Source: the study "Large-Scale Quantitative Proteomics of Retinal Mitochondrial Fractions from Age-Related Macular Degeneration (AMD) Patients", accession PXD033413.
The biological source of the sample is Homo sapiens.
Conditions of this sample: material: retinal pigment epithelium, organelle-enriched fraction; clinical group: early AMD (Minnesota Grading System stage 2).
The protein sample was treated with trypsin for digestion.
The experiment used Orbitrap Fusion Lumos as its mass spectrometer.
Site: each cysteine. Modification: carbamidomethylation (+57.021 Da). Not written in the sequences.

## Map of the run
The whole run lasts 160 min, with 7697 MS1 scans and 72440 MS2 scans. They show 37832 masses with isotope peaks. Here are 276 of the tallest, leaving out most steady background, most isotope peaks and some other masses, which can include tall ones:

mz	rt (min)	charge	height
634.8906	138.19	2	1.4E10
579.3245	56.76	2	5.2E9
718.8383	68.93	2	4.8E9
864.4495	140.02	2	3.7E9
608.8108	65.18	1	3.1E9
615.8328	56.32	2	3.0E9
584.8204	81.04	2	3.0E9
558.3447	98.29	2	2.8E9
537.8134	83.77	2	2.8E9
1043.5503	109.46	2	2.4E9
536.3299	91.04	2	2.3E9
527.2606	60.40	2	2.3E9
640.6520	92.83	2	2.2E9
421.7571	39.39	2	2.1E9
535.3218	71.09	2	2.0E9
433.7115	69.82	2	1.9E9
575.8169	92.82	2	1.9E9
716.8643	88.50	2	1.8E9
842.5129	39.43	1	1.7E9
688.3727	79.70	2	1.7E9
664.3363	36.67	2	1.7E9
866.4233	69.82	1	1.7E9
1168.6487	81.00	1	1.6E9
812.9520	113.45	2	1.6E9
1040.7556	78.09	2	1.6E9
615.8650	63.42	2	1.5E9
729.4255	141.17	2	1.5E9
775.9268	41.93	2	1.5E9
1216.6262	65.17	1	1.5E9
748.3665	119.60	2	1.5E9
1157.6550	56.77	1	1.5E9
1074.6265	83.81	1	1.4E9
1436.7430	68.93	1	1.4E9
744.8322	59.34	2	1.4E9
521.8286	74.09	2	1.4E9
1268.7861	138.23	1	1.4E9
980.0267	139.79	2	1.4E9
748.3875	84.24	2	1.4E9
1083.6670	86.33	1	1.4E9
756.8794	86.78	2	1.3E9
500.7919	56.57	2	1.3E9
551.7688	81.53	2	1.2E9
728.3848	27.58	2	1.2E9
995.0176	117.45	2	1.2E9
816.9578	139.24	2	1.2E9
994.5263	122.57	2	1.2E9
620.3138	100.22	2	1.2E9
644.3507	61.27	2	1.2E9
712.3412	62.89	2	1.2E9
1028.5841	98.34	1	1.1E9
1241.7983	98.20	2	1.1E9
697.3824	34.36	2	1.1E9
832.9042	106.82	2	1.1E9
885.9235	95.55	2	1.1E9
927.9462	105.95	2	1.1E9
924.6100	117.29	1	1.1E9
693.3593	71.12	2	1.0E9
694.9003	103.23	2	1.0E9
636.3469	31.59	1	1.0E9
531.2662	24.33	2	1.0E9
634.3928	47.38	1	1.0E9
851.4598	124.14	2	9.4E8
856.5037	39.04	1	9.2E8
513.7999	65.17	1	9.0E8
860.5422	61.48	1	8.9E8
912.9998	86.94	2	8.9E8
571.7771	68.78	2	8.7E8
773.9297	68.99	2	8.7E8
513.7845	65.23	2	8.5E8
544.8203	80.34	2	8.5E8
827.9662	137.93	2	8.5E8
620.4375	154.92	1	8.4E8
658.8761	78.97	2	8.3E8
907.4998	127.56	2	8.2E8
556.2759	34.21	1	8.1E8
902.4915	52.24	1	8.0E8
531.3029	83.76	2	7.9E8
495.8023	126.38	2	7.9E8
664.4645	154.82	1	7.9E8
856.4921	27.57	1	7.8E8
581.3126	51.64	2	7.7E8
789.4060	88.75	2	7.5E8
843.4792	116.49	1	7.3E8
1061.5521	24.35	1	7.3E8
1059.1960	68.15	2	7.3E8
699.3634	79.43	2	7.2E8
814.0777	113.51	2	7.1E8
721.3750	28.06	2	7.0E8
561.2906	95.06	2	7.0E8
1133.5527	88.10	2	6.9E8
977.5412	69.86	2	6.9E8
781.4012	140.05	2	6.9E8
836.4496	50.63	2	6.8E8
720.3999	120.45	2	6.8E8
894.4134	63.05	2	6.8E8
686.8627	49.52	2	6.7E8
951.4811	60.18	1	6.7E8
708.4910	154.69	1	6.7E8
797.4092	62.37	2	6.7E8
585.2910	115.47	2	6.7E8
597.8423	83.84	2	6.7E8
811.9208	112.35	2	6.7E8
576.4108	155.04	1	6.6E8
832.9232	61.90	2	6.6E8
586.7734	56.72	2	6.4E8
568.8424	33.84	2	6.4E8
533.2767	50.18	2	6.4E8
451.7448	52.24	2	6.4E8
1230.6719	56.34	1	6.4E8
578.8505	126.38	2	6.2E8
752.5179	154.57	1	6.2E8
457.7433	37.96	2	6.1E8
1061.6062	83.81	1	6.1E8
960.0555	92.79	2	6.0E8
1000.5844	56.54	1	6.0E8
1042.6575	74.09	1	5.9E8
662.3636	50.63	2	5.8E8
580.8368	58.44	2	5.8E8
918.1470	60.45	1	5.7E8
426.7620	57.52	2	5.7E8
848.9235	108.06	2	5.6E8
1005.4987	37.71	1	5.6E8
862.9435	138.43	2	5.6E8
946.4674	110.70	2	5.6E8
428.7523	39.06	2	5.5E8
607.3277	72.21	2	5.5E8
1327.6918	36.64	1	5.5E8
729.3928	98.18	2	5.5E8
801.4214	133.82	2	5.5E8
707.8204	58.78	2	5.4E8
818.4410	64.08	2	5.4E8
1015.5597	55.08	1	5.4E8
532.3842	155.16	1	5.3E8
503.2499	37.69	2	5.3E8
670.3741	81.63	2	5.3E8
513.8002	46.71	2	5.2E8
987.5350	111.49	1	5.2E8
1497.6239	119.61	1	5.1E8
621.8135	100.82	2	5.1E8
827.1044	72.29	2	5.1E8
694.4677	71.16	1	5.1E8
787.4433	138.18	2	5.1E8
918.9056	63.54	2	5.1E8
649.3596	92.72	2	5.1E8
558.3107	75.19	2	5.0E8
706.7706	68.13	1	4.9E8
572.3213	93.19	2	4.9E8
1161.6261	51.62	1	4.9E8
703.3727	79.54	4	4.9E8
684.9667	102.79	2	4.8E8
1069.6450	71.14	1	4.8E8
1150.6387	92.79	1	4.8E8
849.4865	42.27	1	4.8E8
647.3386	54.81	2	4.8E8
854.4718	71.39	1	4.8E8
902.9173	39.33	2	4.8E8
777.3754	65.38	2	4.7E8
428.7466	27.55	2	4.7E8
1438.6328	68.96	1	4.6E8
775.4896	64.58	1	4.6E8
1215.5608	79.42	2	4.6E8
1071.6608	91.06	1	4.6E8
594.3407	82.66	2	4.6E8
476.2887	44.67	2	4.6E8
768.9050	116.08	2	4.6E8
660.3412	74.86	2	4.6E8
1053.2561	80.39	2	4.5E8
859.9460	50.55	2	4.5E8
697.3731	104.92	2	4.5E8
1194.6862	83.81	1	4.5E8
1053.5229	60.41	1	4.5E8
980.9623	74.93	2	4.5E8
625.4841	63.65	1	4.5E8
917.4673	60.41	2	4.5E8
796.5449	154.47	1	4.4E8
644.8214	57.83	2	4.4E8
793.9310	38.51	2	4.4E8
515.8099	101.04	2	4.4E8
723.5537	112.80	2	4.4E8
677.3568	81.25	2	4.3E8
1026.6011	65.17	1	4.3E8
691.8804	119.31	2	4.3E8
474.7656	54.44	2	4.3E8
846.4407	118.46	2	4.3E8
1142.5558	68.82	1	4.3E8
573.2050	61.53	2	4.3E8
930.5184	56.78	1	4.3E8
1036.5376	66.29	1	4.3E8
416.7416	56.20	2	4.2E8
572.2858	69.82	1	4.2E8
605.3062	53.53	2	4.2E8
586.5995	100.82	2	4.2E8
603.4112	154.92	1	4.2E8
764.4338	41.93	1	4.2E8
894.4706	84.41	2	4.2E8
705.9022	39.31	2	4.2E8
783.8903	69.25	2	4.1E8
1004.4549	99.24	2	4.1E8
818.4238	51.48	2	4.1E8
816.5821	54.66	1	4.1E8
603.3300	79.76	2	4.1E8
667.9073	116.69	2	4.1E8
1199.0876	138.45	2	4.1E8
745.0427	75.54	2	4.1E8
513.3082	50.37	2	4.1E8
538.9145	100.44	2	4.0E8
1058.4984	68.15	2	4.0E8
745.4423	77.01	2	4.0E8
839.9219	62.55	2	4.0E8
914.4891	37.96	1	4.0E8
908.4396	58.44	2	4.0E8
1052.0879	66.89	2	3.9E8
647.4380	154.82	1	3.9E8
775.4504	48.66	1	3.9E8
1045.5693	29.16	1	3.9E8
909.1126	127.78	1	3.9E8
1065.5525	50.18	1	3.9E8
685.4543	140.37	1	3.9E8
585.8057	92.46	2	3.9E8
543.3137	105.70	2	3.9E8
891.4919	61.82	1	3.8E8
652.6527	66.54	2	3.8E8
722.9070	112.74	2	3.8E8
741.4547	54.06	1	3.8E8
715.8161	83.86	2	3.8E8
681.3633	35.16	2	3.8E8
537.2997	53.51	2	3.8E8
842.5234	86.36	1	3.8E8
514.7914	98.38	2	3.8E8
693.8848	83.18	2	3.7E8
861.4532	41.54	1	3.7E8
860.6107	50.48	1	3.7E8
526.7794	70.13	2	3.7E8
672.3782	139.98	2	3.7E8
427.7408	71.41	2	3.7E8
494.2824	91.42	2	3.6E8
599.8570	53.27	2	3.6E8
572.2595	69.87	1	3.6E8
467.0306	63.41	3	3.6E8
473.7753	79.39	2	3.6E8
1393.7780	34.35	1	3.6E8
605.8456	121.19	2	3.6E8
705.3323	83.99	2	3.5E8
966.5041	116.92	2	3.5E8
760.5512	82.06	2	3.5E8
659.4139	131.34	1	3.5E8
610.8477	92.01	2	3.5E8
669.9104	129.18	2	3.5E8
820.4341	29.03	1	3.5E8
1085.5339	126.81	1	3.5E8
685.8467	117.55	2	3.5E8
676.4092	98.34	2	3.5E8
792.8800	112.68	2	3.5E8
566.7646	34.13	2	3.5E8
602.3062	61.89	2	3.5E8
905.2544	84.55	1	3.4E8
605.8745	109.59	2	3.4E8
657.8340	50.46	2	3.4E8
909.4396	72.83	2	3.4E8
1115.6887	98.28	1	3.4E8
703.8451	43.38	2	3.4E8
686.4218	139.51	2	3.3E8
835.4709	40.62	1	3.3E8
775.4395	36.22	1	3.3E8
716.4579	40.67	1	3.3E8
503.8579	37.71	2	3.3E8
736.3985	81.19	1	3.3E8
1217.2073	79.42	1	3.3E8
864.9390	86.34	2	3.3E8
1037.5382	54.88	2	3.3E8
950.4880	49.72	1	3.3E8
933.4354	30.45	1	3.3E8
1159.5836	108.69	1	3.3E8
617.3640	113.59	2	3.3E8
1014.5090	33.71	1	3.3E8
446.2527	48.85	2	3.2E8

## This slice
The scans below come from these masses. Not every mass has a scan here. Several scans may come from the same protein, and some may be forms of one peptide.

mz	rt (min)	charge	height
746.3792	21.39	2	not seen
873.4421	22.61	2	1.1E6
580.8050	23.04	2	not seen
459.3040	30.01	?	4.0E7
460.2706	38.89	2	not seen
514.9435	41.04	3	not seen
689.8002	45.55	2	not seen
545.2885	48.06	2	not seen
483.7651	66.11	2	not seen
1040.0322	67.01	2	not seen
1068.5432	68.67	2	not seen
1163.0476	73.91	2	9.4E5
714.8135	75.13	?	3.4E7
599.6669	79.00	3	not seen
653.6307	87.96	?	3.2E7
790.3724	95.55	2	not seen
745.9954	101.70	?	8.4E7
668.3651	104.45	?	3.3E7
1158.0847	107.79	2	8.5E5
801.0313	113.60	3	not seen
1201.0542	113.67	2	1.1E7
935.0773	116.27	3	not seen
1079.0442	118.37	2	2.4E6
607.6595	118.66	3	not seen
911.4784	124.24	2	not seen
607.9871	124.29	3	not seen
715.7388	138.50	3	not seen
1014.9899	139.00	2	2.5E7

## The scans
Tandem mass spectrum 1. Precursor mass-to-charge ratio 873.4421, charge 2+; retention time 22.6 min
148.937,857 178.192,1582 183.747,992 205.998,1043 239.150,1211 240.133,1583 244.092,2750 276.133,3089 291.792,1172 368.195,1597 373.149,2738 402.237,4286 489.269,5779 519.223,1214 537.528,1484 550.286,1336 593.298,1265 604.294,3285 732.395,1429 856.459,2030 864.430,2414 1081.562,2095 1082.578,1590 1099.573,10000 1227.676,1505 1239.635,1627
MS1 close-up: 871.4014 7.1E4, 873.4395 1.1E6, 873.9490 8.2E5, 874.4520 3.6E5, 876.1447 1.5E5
Candidate: ENFQKPGNVKN[Deamidated]SPGTK, highly likely
Protein: MICOS complex subunit MIC26 (APOO, Q9BUR5)
Explained peaks: 402.24 -> y4; 489.27 -> y5; 604.29 -> y6; 732.40 -> y7; 1099.57 -> y11; 550.29 -> y11++; 1227.68 -> y12; 244.09 -> b2; 519.22 -> b4; 1081.56 -> y11-H2O; 373.15 -> b3-H2O; 1239.64 -> b11-H2O; 864.43 -> parent-H2O++; 368.20 -> PGNV internal

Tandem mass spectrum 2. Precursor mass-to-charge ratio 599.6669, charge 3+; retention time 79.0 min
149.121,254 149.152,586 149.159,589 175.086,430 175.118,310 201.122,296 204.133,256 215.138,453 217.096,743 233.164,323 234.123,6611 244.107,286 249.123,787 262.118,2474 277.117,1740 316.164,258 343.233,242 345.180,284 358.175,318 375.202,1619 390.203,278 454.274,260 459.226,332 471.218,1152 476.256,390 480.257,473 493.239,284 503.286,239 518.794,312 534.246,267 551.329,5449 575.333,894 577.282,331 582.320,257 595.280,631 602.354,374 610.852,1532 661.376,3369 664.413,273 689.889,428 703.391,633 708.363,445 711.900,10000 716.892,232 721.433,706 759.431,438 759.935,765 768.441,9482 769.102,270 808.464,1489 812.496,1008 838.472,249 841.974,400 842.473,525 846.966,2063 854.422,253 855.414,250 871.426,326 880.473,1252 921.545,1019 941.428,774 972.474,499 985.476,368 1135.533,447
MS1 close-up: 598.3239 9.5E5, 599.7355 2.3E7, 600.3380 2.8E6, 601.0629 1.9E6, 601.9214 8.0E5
Candidate: NFLTTAIRPHGIFGPR, almost certain
Protein: Sterol-4-alpha-carboxylate 3-dehydrogenase, decarboxylating (NSDHL, Q15738)
Explained peaks: 175.12 -> y1; 880.47 -> y8; 518.79 -> y9++; 575.33 -> y10++; 610.85 -> y11++; 711.90 -> y13++; 768.44 -> y14++; 841.97 -> y15++; 262.12 -> b2; 375.20 -> b3; 476.26 -> b4; 661.38 -> b12++; 703.39 -> y13-NH3++; 759.43 -> y14-H2O++; 759.94 -> y14-NH3++; 244.11 -> b2-H2O; 358.18 -> b3-NH3; 459.23 -> b4-NH3; 234.12 -> a2; 215.14 -> LT internal; 842.47 -> y15++ M+1

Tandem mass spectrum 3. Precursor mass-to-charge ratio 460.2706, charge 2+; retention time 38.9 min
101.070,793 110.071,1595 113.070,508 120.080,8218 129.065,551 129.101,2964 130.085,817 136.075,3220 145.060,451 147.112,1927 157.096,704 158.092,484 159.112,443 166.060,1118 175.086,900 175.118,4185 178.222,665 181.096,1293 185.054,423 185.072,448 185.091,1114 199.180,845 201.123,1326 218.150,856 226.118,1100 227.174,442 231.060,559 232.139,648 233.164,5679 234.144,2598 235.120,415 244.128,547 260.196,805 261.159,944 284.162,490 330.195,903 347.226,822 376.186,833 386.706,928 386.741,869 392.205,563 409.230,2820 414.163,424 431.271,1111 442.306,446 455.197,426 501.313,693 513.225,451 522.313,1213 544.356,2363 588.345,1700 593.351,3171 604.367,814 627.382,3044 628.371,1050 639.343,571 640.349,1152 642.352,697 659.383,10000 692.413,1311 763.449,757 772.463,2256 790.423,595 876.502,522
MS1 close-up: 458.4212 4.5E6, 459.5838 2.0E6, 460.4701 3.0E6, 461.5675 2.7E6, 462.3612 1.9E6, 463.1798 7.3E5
Candidate: FLDIQKR, highly likely
Protein: NADH dehydrogenase [ubiquinone] iron-sulfur protein 5 (NDUFS5, O43920)
Explained peaks: 175.12 -> y1; 431.27 -> y3; 544.36 -> y4; 659.38 -> y5; 330.20 -> y5++; 772.46 -> y6; 386.74 -> y6++; 261.16 -> b2; 376.19 -> b3; 158.09 -> y1-NH3; 642.35 -> y5-NH3; 233.16 -> a2; 101.07 -> immonium Q; 120.08 -> immonium F

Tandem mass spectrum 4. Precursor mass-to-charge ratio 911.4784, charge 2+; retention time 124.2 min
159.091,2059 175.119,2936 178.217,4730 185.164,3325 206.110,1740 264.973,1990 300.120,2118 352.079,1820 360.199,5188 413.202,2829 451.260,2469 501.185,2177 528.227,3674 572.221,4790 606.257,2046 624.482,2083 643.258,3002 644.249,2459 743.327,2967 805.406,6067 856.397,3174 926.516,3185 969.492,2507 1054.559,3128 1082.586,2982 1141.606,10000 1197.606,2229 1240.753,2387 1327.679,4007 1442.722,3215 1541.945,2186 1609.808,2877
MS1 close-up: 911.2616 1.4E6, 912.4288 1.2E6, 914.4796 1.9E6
Candidate: VLPSDLDLLLHMN[Deamidated]NAR, almost certain
Protein: Protein THEM6 (THEM6, Q8WUY1)
Explained peaks: 175.12 -> y1; 360.20 -> y3; 606.26 -> y5; 743.33 -> y6; 856.40 -> y7; 969.49 -> y8; 1082.59 -> y9; 1197.61 -> y10; 1609.81 -> y14; 805.41 -> y14++; 185.16 -> a2; 300.12 -> PSD internal; 413.20 -> LPSD internal; 528.23 -> PSDLD internal

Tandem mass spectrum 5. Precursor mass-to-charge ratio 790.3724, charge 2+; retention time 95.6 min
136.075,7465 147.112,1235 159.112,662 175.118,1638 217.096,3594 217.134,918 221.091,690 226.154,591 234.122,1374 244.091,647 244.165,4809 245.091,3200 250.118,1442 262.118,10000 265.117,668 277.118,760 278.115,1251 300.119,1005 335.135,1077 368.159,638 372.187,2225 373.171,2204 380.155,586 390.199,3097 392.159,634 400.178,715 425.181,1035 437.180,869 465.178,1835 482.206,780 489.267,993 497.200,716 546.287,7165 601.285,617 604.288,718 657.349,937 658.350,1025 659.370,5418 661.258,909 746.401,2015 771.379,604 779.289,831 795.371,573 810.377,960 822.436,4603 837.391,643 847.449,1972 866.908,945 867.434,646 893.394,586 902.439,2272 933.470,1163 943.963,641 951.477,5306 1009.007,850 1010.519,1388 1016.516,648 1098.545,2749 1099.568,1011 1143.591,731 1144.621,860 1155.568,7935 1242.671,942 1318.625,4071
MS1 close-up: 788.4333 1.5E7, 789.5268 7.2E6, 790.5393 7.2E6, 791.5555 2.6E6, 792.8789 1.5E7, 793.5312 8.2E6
Candidate: FNYGFEYLGVQDK, almost certain
Protein: Cytoplasmic dynein 1 heavy chain 1 (DYNC1H1, Q14204)
Explained peaks: 147.11 -> y1; 390.20 -> y3; 489.27 -> y4; 546.29 -> y5; 659.37 -> y6; 822.44 -> y7; 951.48 -> y8; 1098.55 -> y9; 1155.57 -> y10; 262.12 -> b2; 425.18 -> b3; 482.21 -> b4; 372.19 -> y3-H2O; 373.17 -> y3-NH3; 933.47 -> y8-H2O; 245.09 -> b2-NH3; 465.18 -> b4-NH3; 234.12 -> a2; 221.09 -> YG internal; 244.09 -> QD internal; 250.12 -> NY-CO internal; 277.12 -> FE internal; 278.12 -> NY internal; 335.14 -> NYG internal; 368.16 -> YGF internal; 497.20 -> YGFE internal; 136.08 -> immonium Y

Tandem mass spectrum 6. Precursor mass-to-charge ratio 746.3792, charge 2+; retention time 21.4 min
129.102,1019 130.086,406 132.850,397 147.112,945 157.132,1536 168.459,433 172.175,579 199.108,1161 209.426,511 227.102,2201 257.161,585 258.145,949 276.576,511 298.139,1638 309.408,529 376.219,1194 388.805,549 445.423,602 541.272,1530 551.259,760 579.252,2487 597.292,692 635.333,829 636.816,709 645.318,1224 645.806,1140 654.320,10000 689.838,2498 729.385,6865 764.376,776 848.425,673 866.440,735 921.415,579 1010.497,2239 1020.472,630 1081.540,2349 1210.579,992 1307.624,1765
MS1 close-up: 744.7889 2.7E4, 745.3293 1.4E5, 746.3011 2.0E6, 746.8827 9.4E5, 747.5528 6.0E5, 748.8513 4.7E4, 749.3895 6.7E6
Candidate: LAPEAGSHPQQTQK, almost certain
Protein: Torsin-1A-interacting protein 2 (TOR1AIP2, Q8NFQ8)
Explained peaks: 147.11 -> y1; 376.22 -> y3; 729.39 -> y6; 866.44 -> y7; 1010.50 -> y9; 1081.54 -> y10; 541.27 -> y10++; 1210.58 -> y11; 1307.62 -> y12; 654.32 -> y12++; 689.84 -> y13++; 129.10 -> y1-H2O; 130.09 -> y1-NH3; 257.16 -> y2-H2O; 258.15 -> y2-NH3; 848.43 -> y7-H2O; 645.32 -> y12-H2O++; 645.81 -> y12-NH3++; 157.13 -> a2; 199.11 -> PE-CO internal; 227.10 -> PE internal; 298.14 -> APE internal; 579.25 -> PEAGSH internal

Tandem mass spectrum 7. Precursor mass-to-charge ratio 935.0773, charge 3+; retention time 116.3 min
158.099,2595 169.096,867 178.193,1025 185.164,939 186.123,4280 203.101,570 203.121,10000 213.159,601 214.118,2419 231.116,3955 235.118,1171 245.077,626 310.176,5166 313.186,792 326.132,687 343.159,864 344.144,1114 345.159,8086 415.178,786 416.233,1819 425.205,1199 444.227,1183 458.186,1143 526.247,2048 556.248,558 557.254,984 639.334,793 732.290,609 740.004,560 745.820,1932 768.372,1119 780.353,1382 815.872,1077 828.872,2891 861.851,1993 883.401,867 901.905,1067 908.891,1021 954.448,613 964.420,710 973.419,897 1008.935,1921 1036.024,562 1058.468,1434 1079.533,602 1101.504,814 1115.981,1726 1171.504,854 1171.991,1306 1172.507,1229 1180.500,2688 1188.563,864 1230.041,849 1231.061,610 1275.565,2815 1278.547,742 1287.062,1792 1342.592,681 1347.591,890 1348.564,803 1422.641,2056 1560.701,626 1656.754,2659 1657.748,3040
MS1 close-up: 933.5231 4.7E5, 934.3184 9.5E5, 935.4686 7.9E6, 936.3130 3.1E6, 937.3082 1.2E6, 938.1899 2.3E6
Candidate: MVNVEDVAECPHFSSFADELTDYK, almost certain
Protein: Rod cGMP-specific 3',5'-cyclic phosphodiesterase subunit beta (PDE6B, P35913)
Explained peaks: 310.18 -> y2; 425.21 -> y3; 526.25 -> y4; 639.33 -> y5; 768.37 -> y6; 883.40 -> y7; 954.45 -> y8; 1101.50 -> y9; 1275.57 -> y11; 1422.64 -> y12; 780.35 -> y13++; 1656.75 -> y14; 828.87 -> y14++; 908.89 -> y15++; 973.42 -> y16++; 1008.94 -> y17++; 1058.47 -> y18++; 1115.98 -> y19++; 1180.50 -> y20++; 1230.04 -> y21++; 1287.06 -> y22++; 231.12 -> b2; 345.16 -> b3; 444.23 -> b4; 1171.50 -> y10-NH3; 964.42 -> y16-H2O++; 1171.99 -> y20-NH3++; 1278.55 -> y22-NH3++; 556.25 -> b5-NH3; 203.12 -> a2; 416.23 -> a4; 186.12 -> VN-CO internal; 214.12 -> VN internal; 235.12 -> PH internal; 245.08 -> ED internal; 313.19 -> VNV internal; 326.13 -> VED-H2O internal; 343.16 -> NVE internal; 344.14 -> VED internal; 415.18 -> EDVA internal; 458.19 -> NVED internal; 1172.51 -> y10-NH3 M+1; 1657.75 -> y14 M+1

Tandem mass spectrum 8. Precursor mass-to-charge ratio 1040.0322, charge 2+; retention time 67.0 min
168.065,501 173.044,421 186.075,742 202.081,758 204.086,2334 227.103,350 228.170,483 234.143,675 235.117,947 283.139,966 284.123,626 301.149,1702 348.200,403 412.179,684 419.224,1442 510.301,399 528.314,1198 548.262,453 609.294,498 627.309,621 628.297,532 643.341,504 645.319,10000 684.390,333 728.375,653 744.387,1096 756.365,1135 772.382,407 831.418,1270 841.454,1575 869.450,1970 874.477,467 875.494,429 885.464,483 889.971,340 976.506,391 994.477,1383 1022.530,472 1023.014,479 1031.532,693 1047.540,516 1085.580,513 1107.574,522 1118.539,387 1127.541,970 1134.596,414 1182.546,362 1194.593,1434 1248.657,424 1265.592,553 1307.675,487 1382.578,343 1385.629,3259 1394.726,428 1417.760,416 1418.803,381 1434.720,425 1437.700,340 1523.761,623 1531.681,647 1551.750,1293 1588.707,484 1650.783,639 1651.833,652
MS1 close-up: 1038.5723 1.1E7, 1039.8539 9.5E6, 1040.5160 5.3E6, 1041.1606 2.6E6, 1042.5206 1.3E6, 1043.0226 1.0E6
Candidate: NSVKVDELSLYSVPEGQSK, almost certain
Protein: MICOS complex subunit MIC26 (APOO, Q9BUR5)
Explained peaks: 234.14 -> y2; 419.22 -> y4; 548.26 -> y5; 645.32 -> y6; 744.39 -> y7; 831.42 -> y8; 994.48 -> y9; 1107.57 -> y10; 1194.59 -> y11; 1307.68 -> y12; 1551.75 -> y14; 889.97 -> y16++; 202.08 -> b2; 301.15 -> b3; 528.31 -> b5; 643.34 -> b6; 772.38 -> b7; 885.46 -> b8; 1085.58 -> b10; 1248.66 -> b11; 627.31 -> y6-H2O; 628.30 -> y6-NH3; 283.14 -> b3-H2O; 284.12 -> b3-NH3; 510.30 -> b5-H2O; 1031.53 -> parent-NH3++; 227.10 -> PE internal; 228.17 -> VK internal; 412.18 -> PEGQ internal

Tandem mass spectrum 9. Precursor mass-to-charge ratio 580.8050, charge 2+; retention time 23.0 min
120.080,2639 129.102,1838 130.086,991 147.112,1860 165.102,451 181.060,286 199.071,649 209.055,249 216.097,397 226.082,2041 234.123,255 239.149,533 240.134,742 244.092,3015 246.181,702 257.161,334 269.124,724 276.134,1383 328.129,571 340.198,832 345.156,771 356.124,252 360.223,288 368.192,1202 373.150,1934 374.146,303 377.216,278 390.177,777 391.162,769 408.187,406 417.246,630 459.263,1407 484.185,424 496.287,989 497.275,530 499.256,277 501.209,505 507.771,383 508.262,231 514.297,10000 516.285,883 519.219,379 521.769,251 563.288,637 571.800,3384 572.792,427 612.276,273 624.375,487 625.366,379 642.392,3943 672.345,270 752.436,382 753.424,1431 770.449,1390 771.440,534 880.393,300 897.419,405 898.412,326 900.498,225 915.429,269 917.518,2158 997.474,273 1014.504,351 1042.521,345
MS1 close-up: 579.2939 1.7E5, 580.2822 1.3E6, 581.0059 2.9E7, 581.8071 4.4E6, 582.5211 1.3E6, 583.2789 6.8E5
Compared with scan 1, the neutral mass is about 585.27 Da lighter. Recurring here: that scan's b2 and b4. Moved by the same mass: scan 1's y11 to 514.30 (y5 here), y12 to 642.39 (y6 here).
Candidate: ENFQKPGNVK, almost certain
Protein: MICOS complex subunit MIC26 (APOO, Q9BUR5)
Explained peaks: 147.11 -> y1; 246.18 -> y2; 360.22 -> y3; 417.25 -> y4; 514.30 -> y5; 642.39 -> y6; 770.45 -> y7; 917.52 -> y8; 459.26 -> y8++; 516.29 -> y9++; 244.09 -> b2; 391.16 -> b3; 519.22 -> b4; 915.43 -> b8; 1014.50 -> b9; 129.10 -> y1-H2O; 130.09 -> y1-NH3; 497.28 -> y5-NH3; 625.37 -> y6-NH3; 753.42 -> y7-NH3; 377.22 -> y7-NH3++; 900.50 -> y8-NH3; 507.77 -> y9-NH3++; 226.08 -> b2-H2O; 373.15 -> b3-H2O; 501.21 -> b4-H2O; 897.42 -> b8-H2O; 898.41 -> b8-NH3; 997.47 -> b9-NH3; 216.10 -> a2; 571.80 -> parent-H2O++; 257.16 -> QK internal; 269.12 -> PGN internal; 276.13 -> FQ internal; 368.19 -> PGNV internal; 390.18 -> NFQ internal; 120.08 -> immonium F

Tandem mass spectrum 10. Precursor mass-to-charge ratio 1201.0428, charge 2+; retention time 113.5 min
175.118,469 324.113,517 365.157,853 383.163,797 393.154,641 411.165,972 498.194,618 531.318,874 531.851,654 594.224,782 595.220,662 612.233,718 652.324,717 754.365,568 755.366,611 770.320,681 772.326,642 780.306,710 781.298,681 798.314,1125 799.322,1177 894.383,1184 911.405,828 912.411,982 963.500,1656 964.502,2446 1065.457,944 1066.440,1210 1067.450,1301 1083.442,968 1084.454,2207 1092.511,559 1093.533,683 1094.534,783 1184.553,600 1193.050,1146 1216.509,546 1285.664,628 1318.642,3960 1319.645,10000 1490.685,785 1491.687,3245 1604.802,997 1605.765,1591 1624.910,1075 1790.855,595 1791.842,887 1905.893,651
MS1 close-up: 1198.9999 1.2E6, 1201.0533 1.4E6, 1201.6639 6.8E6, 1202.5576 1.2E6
Candidate: ESGHSNWLGDPEEPLTGFSWR, highly likely
Protein: Atlastin-3 (ATL3, Q6DD88)
Explained peaks: 175.12 -> y1; 652.32 -> y5; 963.50 -> y8; 1318.64 -> y11; 1490.69 -> y13; 411.17 -> b4; 498.19 -> b5; 612.23 -> b6; 798.31 -> b7; 911.41 -> b8; 1083.44 -> b10; 393.15 -> b4-H2O; 594.22 -> b6-H2O; 595.22 -> b6-NH3; 780.31 -> b7-H2O; 781.30 -> b7-NH3; 894.38 -> b8-NH3; 1065.46 -> b10-H2O; 1066.44 -> b10-NH3; 383.16 -> a4; 770.32 -> a7; 1067.45 -> b10-NH3 M+1

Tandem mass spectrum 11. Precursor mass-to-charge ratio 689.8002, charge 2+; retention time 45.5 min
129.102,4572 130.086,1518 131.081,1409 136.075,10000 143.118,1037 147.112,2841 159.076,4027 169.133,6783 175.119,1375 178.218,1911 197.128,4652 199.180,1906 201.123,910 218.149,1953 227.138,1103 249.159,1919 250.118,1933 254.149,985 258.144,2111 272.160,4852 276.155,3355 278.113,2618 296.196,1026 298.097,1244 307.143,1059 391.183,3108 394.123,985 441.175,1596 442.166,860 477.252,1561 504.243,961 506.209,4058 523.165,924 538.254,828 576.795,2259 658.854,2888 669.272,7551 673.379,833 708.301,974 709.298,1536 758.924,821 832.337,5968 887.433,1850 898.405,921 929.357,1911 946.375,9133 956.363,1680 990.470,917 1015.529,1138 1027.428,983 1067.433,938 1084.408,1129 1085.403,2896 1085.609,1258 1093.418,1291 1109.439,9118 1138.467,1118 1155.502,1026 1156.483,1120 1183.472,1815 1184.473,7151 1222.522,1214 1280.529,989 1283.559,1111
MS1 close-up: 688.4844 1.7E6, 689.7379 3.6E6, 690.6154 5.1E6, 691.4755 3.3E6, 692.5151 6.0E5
Candidate: no reliable match
Some peaks fit a peptide that may have been co-isolated: TGLYNYYDDEK, charge 2, m/z 690.80; its peaks: 147.11 -> y1; 159.08 -> b2; 272.16 -> b3; 276.16 -> y2; 391.18 -> y3; 506.21 -> y4; 669.27 -> y5; 832.34 -> y6; 946.38 -> y7; 1109.44 -> y8; 1222.52 -> y9

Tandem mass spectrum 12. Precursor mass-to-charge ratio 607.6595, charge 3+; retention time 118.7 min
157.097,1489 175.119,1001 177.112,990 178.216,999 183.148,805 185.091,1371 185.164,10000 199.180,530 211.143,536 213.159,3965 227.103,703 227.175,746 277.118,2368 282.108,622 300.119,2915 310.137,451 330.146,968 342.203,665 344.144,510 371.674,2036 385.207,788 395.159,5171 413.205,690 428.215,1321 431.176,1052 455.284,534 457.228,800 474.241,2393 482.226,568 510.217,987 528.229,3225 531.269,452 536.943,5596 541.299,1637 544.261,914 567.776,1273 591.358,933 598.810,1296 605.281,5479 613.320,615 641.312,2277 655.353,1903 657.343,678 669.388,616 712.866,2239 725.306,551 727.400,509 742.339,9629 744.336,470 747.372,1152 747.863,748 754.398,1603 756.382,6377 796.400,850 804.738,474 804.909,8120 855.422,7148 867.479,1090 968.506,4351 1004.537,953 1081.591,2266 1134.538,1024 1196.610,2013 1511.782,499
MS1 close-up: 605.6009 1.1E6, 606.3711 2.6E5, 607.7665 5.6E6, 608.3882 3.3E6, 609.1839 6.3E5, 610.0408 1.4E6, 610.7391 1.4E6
Relative to scan 4, this peptide measures about 0.99 Da lighter. Recurring here: that scan's y1. Shifted by that mass: that scan's y5 to 605.28, y6 to 742.34, y7 to 855.42, y8 to 968.51, y9 to 1081.59.
Candidate: VLPSDLDLLLHMNNAR, almost certain
Protein: Protein THEM6 (THEM6, Q8WUY1)
Explained peaks: 175.12 -> y1; 474.24 -> y4; 605.28 -> y5; 742.34 -> y6; 371.67 -> y6++; 855.42 -> y7; 428.22 -> y7++; 968.51 -> y8; 1081.59 -> y9; 541.30 -> y9++; 1196.61 -> y10; 598.81 -> y10++; 655.35 -> y11++; 712.87 -> y12++; 756.38 -> y13++; 804.91 -> y14++; 536.94 -> y14+++; 213.16 -> b2; 725.31 -> y6-NH3; 747.37 -> y13-H2O++; 747.86 -> y13-NH3++; 796.40 -> y14-NH3++; 185.16 -> a2; 157.10 -> PS-CO internal; 183.15 -> LP-CO internal; 185.09 -> PS internal; 199.18 -> LL-CO internal; 211.14 -> LP internal; 227.18 -> LL internal; 282.11 -> PSD-H2O internal; 300.12 -> PSD internal; 342.20 -> LDL internal; 344.14 -> DLD internal; 413.21 -> LPSD internal; 431.18 -> SDLD internal; 455.28 -> LDLL internal; 457.23 -> DLDL internal; 528.23 -> PSDLD internal; 641.31 -> PSDLDL internal

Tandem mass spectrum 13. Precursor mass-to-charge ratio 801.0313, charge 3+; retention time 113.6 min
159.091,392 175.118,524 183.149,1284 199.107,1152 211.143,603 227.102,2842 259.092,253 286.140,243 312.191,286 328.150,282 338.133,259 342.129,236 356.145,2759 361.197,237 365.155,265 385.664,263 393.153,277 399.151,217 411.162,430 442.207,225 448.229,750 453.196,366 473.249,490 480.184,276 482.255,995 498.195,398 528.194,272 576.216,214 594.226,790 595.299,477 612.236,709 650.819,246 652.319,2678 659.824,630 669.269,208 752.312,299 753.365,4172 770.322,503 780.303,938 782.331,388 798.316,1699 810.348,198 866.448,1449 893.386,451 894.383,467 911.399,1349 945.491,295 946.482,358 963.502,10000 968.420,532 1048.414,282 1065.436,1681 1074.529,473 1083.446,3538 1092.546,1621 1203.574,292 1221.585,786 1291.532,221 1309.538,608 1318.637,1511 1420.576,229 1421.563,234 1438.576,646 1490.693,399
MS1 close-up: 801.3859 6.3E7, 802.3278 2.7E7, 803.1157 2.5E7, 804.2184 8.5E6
The same neutral mass as scan 10, at another charge and at about the same time. Shared peaks include that scan's b7, b8, b10, y1, y5, y8, y11 and y13.
Candidate: ESGHSNWLGDPEEPLTGFSWR, almost certain
Protein: Atlastin-3 (ATL3, Q6DD88)
Explained peaks: 175.12 -> y1; 361.20 -> y2; 448.23 -> y3; 595.30 -> y4; 652.32 -> y5; 753.37 -> y6; 866.45 -> y7; 963.50 -> y8; 482.26 -> y8++; 1092.55 -> y9; 1221.59 -> y10; 1318.64 -> y11; 659.82 -> y11++; 1490.69 -> y13; 411.16 -> b4; 498.20 -> b5; 612.24 -> b6; 798.32 -> b7; 911.40 -> b8; 968.42 -> b9; 1083.45 -> b10; 1309.54 -> b12; 1438.58 -> b13; 945.49 -> y8-H2O; 946.48 -> y8-NH3; 473.25 -> y8-H2O++; 1074.53 -> y9-H2O; 1203.57 -> y10-H2O; 650.82 -> y11-H2O++; 393.15 -> b4-H2O; 480.18 -> b5-H2O; 594.23 -> b6-H2O; 780.30 -> b7-H2O; 893.39 -> b8-H2O; 1065.44 -> b10-H2O; 1291.53 -> b12-H2O; 1420.58 -> b13-H2O; 1421.56 -> b13-NH3; 770.32 -> a7; 183.15 -> PL-CO internal; 199.11 -> PE-CO internal; 211.14 -> PL internal; 227.10 -> PE internal; 259.09 -> EE internal; 286.14 -> LGD internal; 312.19 -> PLT internal; 338.13 -> PEE-H2O internal; 342.13 -> DPE internal; 356.15 -> PEE internal; 399.15 -> GDPE internal; 453.20 -> PEEP internal; 159.09 -> immonium W; 894.38 -> b8-H2O M+1

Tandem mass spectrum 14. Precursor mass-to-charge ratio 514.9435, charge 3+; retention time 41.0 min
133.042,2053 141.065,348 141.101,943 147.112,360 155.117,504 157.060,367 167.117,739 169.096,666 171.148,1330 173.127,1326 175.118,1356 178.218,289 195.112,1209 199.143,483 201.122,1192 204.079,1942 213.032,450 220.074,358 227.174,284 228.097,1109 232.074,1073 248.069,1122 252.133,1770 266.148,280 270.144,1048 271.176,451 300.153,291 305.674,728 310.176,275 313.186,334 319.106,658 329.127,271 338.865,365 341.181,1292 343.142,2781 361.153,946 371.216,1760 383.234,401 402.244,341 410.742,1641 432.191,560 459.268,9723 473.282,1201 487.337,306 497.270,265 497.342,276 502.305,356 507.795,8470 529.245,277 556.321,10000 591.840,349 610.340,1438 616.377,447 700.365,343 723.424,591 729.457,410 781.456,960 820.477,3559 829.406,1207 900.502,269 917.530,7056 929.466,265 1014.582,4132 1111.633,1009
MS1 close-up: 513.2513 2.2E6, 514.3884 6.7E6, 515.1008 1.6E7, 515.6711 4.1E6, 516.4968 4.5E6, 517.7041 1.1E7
Candidate: LSCAPPPPIHAINR, almost certain
Protein: Solute carrier family 23 member 2 (SLC23A2, Q9UGH3)
Explained peaks: 175.12 -> y1; 402.24 -> y3; 473.28 -> y4; 610.34 -> y5; 305.67 -> y5++; 723.42 -> y6; 820.48 -> y7; 410.74 -> y7++; 917.53 -> y8; 459.27 -> y8++; 1014.58 -> y9; 507.80 -> y9++; 1111.63 -> y10; 556.32 -> y10++; 591.84 -> y11++; 201.12 -> b2; 361.15 -> b3; 432.19 -> b4; 529.25 -> b5; 900.50 -> y8-NH3; 343.14 -> b3-H2O; 173.13 -> a2; 141.10 -> AP-CO internal; 167.12 -> PP-CO internal; 169.10 -> AP internal; 195.11 -> PP internal; 204.08 -> CA-CO internal; 220.07 -> SC-CO internal; 232.07 -> CA internal; 248.07 -> SC internal; 266.15 -> APP internal; 319.11 -> SCA internal; 329.13 -> CAP internal; 502.31 -> PPPPI internal; 133.04 -> immonium C(cam)

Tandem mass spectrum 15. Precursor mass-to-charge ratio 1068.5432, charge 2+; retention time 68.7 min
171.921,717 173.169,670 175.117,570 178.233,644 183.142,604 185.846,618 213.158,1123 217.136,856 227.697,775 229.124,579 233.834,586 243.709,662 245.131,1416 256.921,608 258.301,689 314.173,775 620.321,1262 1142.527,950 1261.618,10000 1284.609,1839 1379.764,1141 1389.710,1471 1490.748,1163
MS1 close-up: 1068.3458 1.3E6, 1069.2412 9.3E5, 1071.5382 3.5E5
Candidate: MLLEASTKPEMSTVINNTR with an M+1 precursor, highly likely
Protein: Protein SERAC1 (SERAC1, Q96JX3)
Explained peaks: 175.12 -> y1; 1261.62 -> y11; 1389.71 -> y12; 1490.75 -> y13; 245.13 -> b2; 217.14 -> a2; 213.16 -> VI internal

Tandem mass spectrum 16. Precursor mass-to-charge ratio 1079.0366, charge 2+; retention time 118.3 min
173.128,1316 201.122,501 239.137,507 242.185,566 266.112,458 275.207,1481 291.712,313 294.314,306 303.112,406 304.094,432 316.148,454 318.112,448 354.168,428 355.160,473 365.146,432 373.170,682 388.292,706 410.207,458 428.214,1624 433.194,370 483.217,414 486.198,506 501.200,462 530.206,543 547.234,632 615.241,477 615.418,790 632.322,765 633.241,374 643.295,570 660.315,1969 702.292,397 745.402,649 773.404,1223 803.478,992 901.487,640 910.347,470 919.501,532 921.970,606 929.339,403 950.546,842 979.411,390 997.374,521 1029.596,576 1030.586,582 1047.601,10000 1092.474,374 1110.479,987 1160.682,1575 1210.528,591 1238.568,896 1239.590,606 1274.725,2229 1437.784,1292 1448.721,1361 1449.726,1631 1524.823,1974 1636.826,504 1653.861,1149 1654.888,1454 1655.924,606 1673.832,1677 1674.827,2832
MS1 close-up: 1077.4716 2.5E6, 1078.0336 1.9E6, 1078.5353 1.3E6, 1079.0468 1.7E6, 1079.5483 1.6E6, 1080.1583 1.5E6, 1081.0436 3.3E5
Candidate: SLDGMESYNLPFGMNIIKK, almost certain
Protein: Solute carrier family 23 member 2 (SLC23A2, Q9UGH3)
Explained peaks: 275.21 -> y2; 388.29 -> y3; 615.42 -> y5; 803.48 -> y7; 950.55 -> y8; 1047.60 -> y9; 1160.68 -> y10; 1274.73 -> y11; 1437.78 -> y12; 1524.82 -> y13; 1653.86 -> y14; 201.12 -> b2; 316.15 -> b3; 373.17 -> b4; 1110.48 -> b10; 1030.59 -> y9-NH3; 1636.83 -> y14-NH3; 355.16 -> b4-H2O; 486.20 -> b5-H2O; 615.24 -> b6-H2O; 1092.47 -> b10-H2O; 173.13 -> a2; 242.19 -> IK internal; 303.11 -> GMN internal; 304.09 -> DGM internal; 318.11 -> GME internal; 365.15 -> SYN internal; 547.23 -> PFGMN internal; 660.32 -> PFGMNI internal

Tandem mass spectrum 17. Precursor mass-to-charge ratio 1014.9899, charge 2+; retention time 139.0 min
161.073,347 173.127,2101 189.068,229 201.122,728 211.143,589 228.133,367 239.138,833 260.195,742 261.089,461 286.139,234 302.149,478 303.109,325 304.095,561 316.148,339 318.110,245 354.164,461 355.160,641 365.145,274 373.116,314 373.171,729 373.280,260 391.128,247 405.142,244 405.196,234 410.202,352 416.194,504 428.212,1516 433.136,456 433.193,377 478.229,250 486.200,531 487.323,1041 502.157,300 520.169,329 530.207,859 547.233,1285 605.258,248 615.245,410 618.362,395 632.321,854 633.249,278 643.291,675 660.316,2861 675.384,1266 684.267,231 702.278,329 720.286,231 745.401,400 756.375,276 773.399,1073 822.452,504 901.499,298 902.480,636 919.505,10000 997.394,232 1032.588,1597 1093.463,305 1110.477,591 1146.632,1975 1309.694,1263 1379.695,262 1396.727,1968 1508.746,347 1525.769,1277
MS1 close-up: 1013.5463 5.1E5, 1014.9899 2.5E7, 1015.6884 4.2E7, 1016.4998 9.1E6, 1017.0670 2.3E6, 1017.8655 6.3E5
Against scan 16, this peptide measures about 128.09 Da lighter. Recurring here: scan 16's b2, b3, b4 and b10. Shifted by that mass: scan 16's y3 to 260.20 (y2 here), y5 to 487.32 (y4 here), y7 to 675.38 (y6 here), y8 to 822.45 (y7 here), y9 to 919.51 (y8 here).
Candidate: SLDGMESYNLPFGMNIIK, almost certain
Protein: Solute carrier family 23 member 2 (SLC23A2, Q9UGH3)
Explained peaks: 260.20 -> y2; 373.28 -> y3; 487.32 -> y4; 618.36 -> y5; 675.38 -> y6; 822.45 -> y7; 919.51 -> y8; 1032.59 -> y9; 1146.63 -> y10; 1309.69 -> y11; 1396.73 -> y12; 1525.77 -> y13; 201.12 -> b2; 316.15 -> b3; 373.17 -> b4; 633.25 -> b6; 720.29 -> b7; 997.39 -> b9; 1110.48 -> b10; 902.48 -> y8-NH3; 1379.70 -> y12-NH3; 1508.75 -> y13-NH3; 355.16 -> b4-H2O; 486.20 -> b5-H2O; 615.25 -> b6-H2O; 702.28 -> b7-H2O; 173.13 -> a2; 605.26 -> a6; 161.07 -> GM-CO internal; 189.07 -> GM internal; 211.14 -> LP internal; 228.13 -> NL internal; 261.09 -> ME internal; 286.14 -> LDG internal; 302.15 -> PFG internal; 303.11 -> GMN internal; 304.10 -> DGM internal; 318.11 -> GME internal; 365.15 -> SYN internal; 405.14 -> GMES internal; 416.19 -> GMNI internal; 433.14 -> DGME internal; 478.23 -> SYNL internal; 547.23 -> PFGMN internal; 660.32 -> PFGMNI internal

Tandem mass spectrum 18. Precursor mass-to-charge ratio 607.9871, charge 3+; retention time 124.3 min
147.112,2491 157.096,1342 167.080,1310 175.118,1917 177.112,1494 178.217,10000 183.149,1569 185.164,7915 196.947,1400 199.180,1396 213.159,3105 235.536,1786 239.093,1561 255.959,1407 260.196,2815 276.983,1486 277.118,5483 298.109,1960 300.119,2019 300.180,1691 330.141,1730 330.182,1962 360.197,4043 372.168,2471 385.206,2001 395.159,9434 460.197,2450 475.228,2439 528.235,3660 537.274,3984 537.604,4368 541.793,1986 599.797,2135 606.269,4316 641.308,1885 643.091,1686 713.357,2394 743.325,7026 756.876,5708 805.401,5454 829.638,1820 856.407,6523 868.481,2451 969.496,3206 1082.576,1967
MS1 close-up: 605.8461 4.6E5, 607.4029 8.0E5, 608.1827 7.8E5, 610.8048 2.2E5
The same neutral mass as scan 4, at another charge and at about the same time. The peaks in common include that scan's y1, y3, y5, y6, y7, y8, y9 and y14++.
Candidate: VLPSDLDLLLHMN[Deamidated]NAR, almost certain
Protein: Protein THEM6 (THEM6, Q8WUY1)
Explained peaks: 175.12 -> y1; 360.20 -> y3; 475.23 -> y4; 606.27 -> y5; 743.33 -> y6; 372.17 -> y6++; 856.41 -> y7; 969.50 -> y8; 1082.58 -> y9; 541.79 -> y9++; 713.36 -> y12++; 756.88 -> y13++; 805.40 -> y14++; 537.27 -> y14+++; 213.16 -> b2; 185.16 -> a2; 300.12 -> PSD internal; 537.60 -> y14+++ M+1

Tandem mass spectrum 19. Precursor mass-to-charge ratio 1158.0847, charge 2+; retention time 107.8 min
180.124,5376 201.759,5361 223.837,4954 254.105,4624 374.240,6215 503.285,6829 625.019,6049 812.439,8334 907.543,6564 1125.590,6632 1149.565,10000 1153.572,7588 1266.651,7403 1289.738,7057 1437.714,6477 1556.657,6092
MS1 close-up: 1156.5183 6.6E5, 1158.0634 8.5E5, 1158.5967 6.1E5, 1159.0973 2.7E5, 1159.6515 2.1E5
Candidate: YLPRPANPDEIGNFIDENLK, highly likely
Protein: Cadherin-1 (CDH1, P12830)
Explained peaks: 374.24 -> y3; 503.29 -> y4; 812.44 -> b7; 1153.57 -> b10; 1266.65 -> b11; 1437.71 -> b13; 1149.57 -> parent-NH3++

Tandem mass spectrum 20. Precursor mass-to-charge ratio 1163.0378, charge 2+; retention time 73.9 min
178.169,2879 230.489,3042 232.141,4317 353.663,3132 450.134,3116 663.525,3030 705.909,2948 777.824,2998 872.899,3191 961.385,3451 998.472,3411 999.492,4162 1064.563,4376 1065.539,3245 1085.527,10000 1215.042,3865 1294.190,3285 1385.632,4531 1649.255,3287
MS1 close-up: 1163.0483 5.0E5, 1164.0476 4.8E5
Candidate: [Gln->pyro-Glu]-QALLGDSGSQNWSTGTTDKYGR, about even
Protein: Syntaxin-6 (STX6, O43752), if the peptide is right
Explained peaks: 232.14 -> y2; 998.47 -> y9; 1085.53 -> y10; 1385.63 -> y12; 872.90 -> y16++

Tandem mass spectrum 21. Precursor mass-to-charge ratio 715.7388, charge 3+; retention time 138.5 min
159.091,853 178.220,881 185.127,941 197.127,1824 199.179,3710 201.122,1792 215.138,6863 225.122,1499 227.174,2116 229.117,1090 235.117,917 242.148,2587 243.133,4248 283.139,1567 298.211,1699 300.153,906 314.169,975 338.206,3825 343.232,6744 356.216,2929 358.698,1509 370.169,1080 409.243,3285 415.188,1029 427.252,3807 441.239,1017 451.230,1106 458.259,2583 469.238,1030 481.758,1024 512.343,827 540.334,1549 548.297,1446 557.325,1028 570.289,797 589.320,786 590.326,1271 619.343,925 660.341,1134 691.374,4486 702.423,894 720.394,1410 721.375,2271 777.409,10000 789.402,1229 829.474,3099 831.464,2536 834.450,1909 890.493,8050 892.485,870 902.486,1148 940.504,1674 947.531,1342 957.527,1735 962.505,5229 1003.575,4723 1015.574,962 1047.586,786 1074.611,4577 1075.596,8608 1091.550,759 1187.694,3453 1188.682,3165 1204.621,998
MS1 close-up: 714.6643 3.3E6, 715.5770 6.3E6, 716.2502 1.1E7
Candidate: LQPHLLEMLIQLPANSVTK, almost certain
Protein: GPI-anchor transamidase component PIGT (PIGT, Q969N2)
Explained peaks: 548.30 -> y5; 619.34 -> y6; 358.70 -> y7++; 829.47 -> y8; 957.53 -> y9; 242.15 -> b2; 702.42 -> b6; 831.46 -> b7; 962.51 -> b8; 481.76 -> b8++; 1075.60 -> b9; 1188.68 -> b10; 940.50 -> y9-NH3; 225.12 -> b2-NH3; 283.14 -> PAN internal; 338.21 -> LLE-H2O internal; 356.22 -> LLE internal; 370.17 -> PANS internal; 469.24 -> PANSV internal; 570.29 -> PANSVT internal; 590.33 -> PHLLE internal

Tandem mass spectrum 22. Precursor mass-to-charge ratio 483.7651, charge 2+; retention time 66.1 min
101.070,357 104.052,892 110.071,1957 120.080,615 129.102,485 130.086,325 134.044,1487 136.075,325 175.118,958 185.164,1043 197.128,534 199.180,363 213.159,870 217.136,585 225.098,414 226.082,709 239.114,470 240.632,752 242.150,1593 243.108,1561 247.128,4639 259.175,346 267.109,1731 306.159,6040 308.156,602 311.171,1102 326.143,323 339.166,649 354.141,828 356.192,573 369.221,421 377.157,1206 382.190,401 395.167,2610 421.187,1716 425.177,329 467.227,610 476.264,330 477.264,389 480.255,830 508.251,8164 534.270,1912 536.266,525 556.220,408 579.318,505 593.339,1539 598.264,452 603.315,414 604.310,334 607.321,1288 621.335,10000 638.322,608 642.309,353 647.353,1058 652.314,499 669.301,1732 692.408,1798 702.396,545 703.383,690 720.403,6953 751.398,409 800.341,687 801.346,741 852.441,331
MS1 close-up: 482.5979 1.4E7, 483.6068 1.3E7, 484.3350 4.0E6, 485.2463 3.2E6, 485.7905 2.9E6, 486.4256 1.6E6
Candidate: HEQILVLD, almost certain
Protein: Vesicle-associated membrane protein-associated protein A (VAPA, Q9P0L0)
Explained peaks: 134.04 -> y1; 247.13 -> y2; 267.11 -> b2; 395.17 -> b3; 508.25 -> b4; 621.34 -> b5; 311.17 -> b5++; 720.40 -> b6; 377.16 -> b3-H2O; 604.31 -> b5-NH3; 702.40 -> b6-H2O; 703.38 -> b6-NH3; 239.11 -> a2; 480.26 -> a4; 593.34 -> a5; 692.41 -> a6; 185.16 -> LV-CO internal; 213.16 -> LV internal; 242.15 -> QI internal; 101.07 -> immonium Q; 110.07 -> immonium H

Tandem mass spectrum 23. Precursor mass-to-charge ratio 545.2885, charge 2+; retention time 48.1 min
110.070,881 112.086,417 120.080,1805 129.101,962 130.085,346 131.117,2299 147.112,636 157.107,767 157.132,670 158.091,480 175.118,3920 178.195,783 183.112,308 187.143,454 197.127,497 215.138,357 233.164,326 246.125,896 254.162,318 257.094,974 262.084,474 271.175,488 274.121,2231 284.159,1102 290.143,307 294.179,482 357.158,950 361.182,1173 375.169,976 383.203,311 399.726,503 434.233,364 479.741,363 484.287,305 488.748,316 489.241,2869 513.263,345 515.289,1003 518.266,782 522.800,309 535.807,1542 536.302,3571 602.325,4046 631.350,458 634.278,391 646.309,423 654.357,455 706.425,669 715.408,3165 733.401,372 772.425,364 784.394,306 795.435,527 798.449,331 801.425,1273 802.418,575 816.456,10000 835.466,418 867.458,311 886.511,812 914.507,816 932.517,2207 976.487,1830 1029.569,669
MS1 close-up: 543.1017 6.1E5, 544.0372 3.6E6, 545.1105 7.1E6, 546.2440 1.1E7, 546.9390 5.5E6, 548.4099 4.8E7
Candidate: LCTLLQADR, almost certain
Protein: Rod cGMP-specific 3',5'-cyclic phosphodiesterase subunit beta (PDE6B, P35913)
Explained peaks: 175.12 -> y1; 290.14 -> y2; 361.18 -> y3; 489.24 -> y4; 602.33 -> y5; 715.41 -> y6; 816.46 -> y7; 976.49 -> y8; 488.75 -> y8++; 274.12 -> b2; 375.17 -> b3; 157.11 -> y1-H2O; 158.09 -> y1-NH3; 798.45 -> y7-H2O; 399.73 -> y7-H2O++; 479.74 -> y8-H2O++; 357.16 -> b3-H2O; 246.13 -> a2; 187.14 -> TL-CO internal; 197.13 -> TL-H2O internal; 215.14 -> TL internal; 262.08 -> CT internal; 112.09 -> immonium R-NH3
Likely also present: RPEIGTFLR, charge 2, m/z 544.81; its peaks: 254.16 -> b2; 383.20 -> b3; 654.36 -> b6; 706.43 -> y6; 801.43 -> b7; 835.47 -> y7; 914.51 -> b8; 932.52 -> y8

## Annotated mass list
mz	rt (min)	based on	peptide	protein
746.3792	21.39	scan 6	LAPEAGSHPQQTQK	TOR1AIP2
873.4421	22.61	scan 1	ENFQKPGNVKN[Deamidated]SPGTK	APOO
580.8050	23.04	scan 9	ENFQKPGNVK	APOO
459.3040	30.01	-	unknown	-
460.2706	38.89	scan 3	FLDIQKR	NDUFS5
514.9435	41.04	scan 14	LSCAPPPPIHAINR	SLC23A2
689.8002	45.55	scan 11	unknown	-
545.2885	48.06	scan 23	LCTLLQADR	PDE6B
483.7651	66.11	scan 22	HEQILVLD	VAPA
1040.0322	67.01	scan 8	NSVKVDELSLYSVPEGQSK	APOO
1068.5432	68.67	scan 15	MLLEASTKPEMSTVINNTR with an M+1 precursor	SERAC1
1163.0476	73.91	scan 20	[Gln->pyro-Glu]-QALLGDSGSQNWSTGTTDKYGR (uncertain)	STX6, if the peptide is right
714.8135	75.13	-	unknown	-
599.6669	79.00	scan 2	NFLTTAIRPHGIFGPR	NSDHL
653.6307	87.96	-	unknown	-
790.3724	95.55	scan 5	FNYGFEYLGVQDK	DYNC1H1
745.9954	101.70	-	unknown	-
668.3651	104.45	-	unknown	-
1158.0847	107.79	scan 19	YLPRPANPDEIGNFIDENLK	CDH1
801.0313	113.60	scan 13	ESGHSNWLGDPEEPLTGFSWR	ATL3
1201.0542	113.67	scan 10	ESGHSNWLGDPEEPLTGFSWR	ATL3
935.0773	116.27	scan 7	MVNVEDVAECPHFSSFADELTDYK	PDE6B
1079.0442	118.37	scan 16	SLDGMESYNLPFGMNIIKK	SLC23A2
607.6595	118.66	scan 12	VLPSDLDLLLHMNNAR	THEM6
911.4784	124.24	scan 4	VLPSDLDLLLHMN[Deamidated]NAR	THEM6
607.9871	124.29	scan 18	VLPSDLDLLLHMN[Deamidated]NAR	THEM6
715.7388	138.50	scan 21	LQPHLLEMLIQLPANSVTK	PIGT
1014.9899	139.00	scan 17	SLDGMESYNLPFGMNIIK	SLC23A2

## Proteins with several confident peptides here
- Scans 1, 8 and 9: 3 peptides of MICOS complex subunit MIC26 (APOO, Q9BUR5). These scans cover residues 33-51 and 183-198 of its 198 residues.
- Scans 7 and 23: 2 peptides of Rod cGMP-specific 3',5'-cyclic phosphodiesterase subunit beta (PDE6B, P35913). These scans cover residues 83-91 and 148-171 of its 854 residues.
- Scans 14, 16 and 17: 3 peptides of Solute carrier family 23 member 2 (SLC23A2, Q9UGH3). These scans cover residues 404-417 and 594-612 of its 650 residues.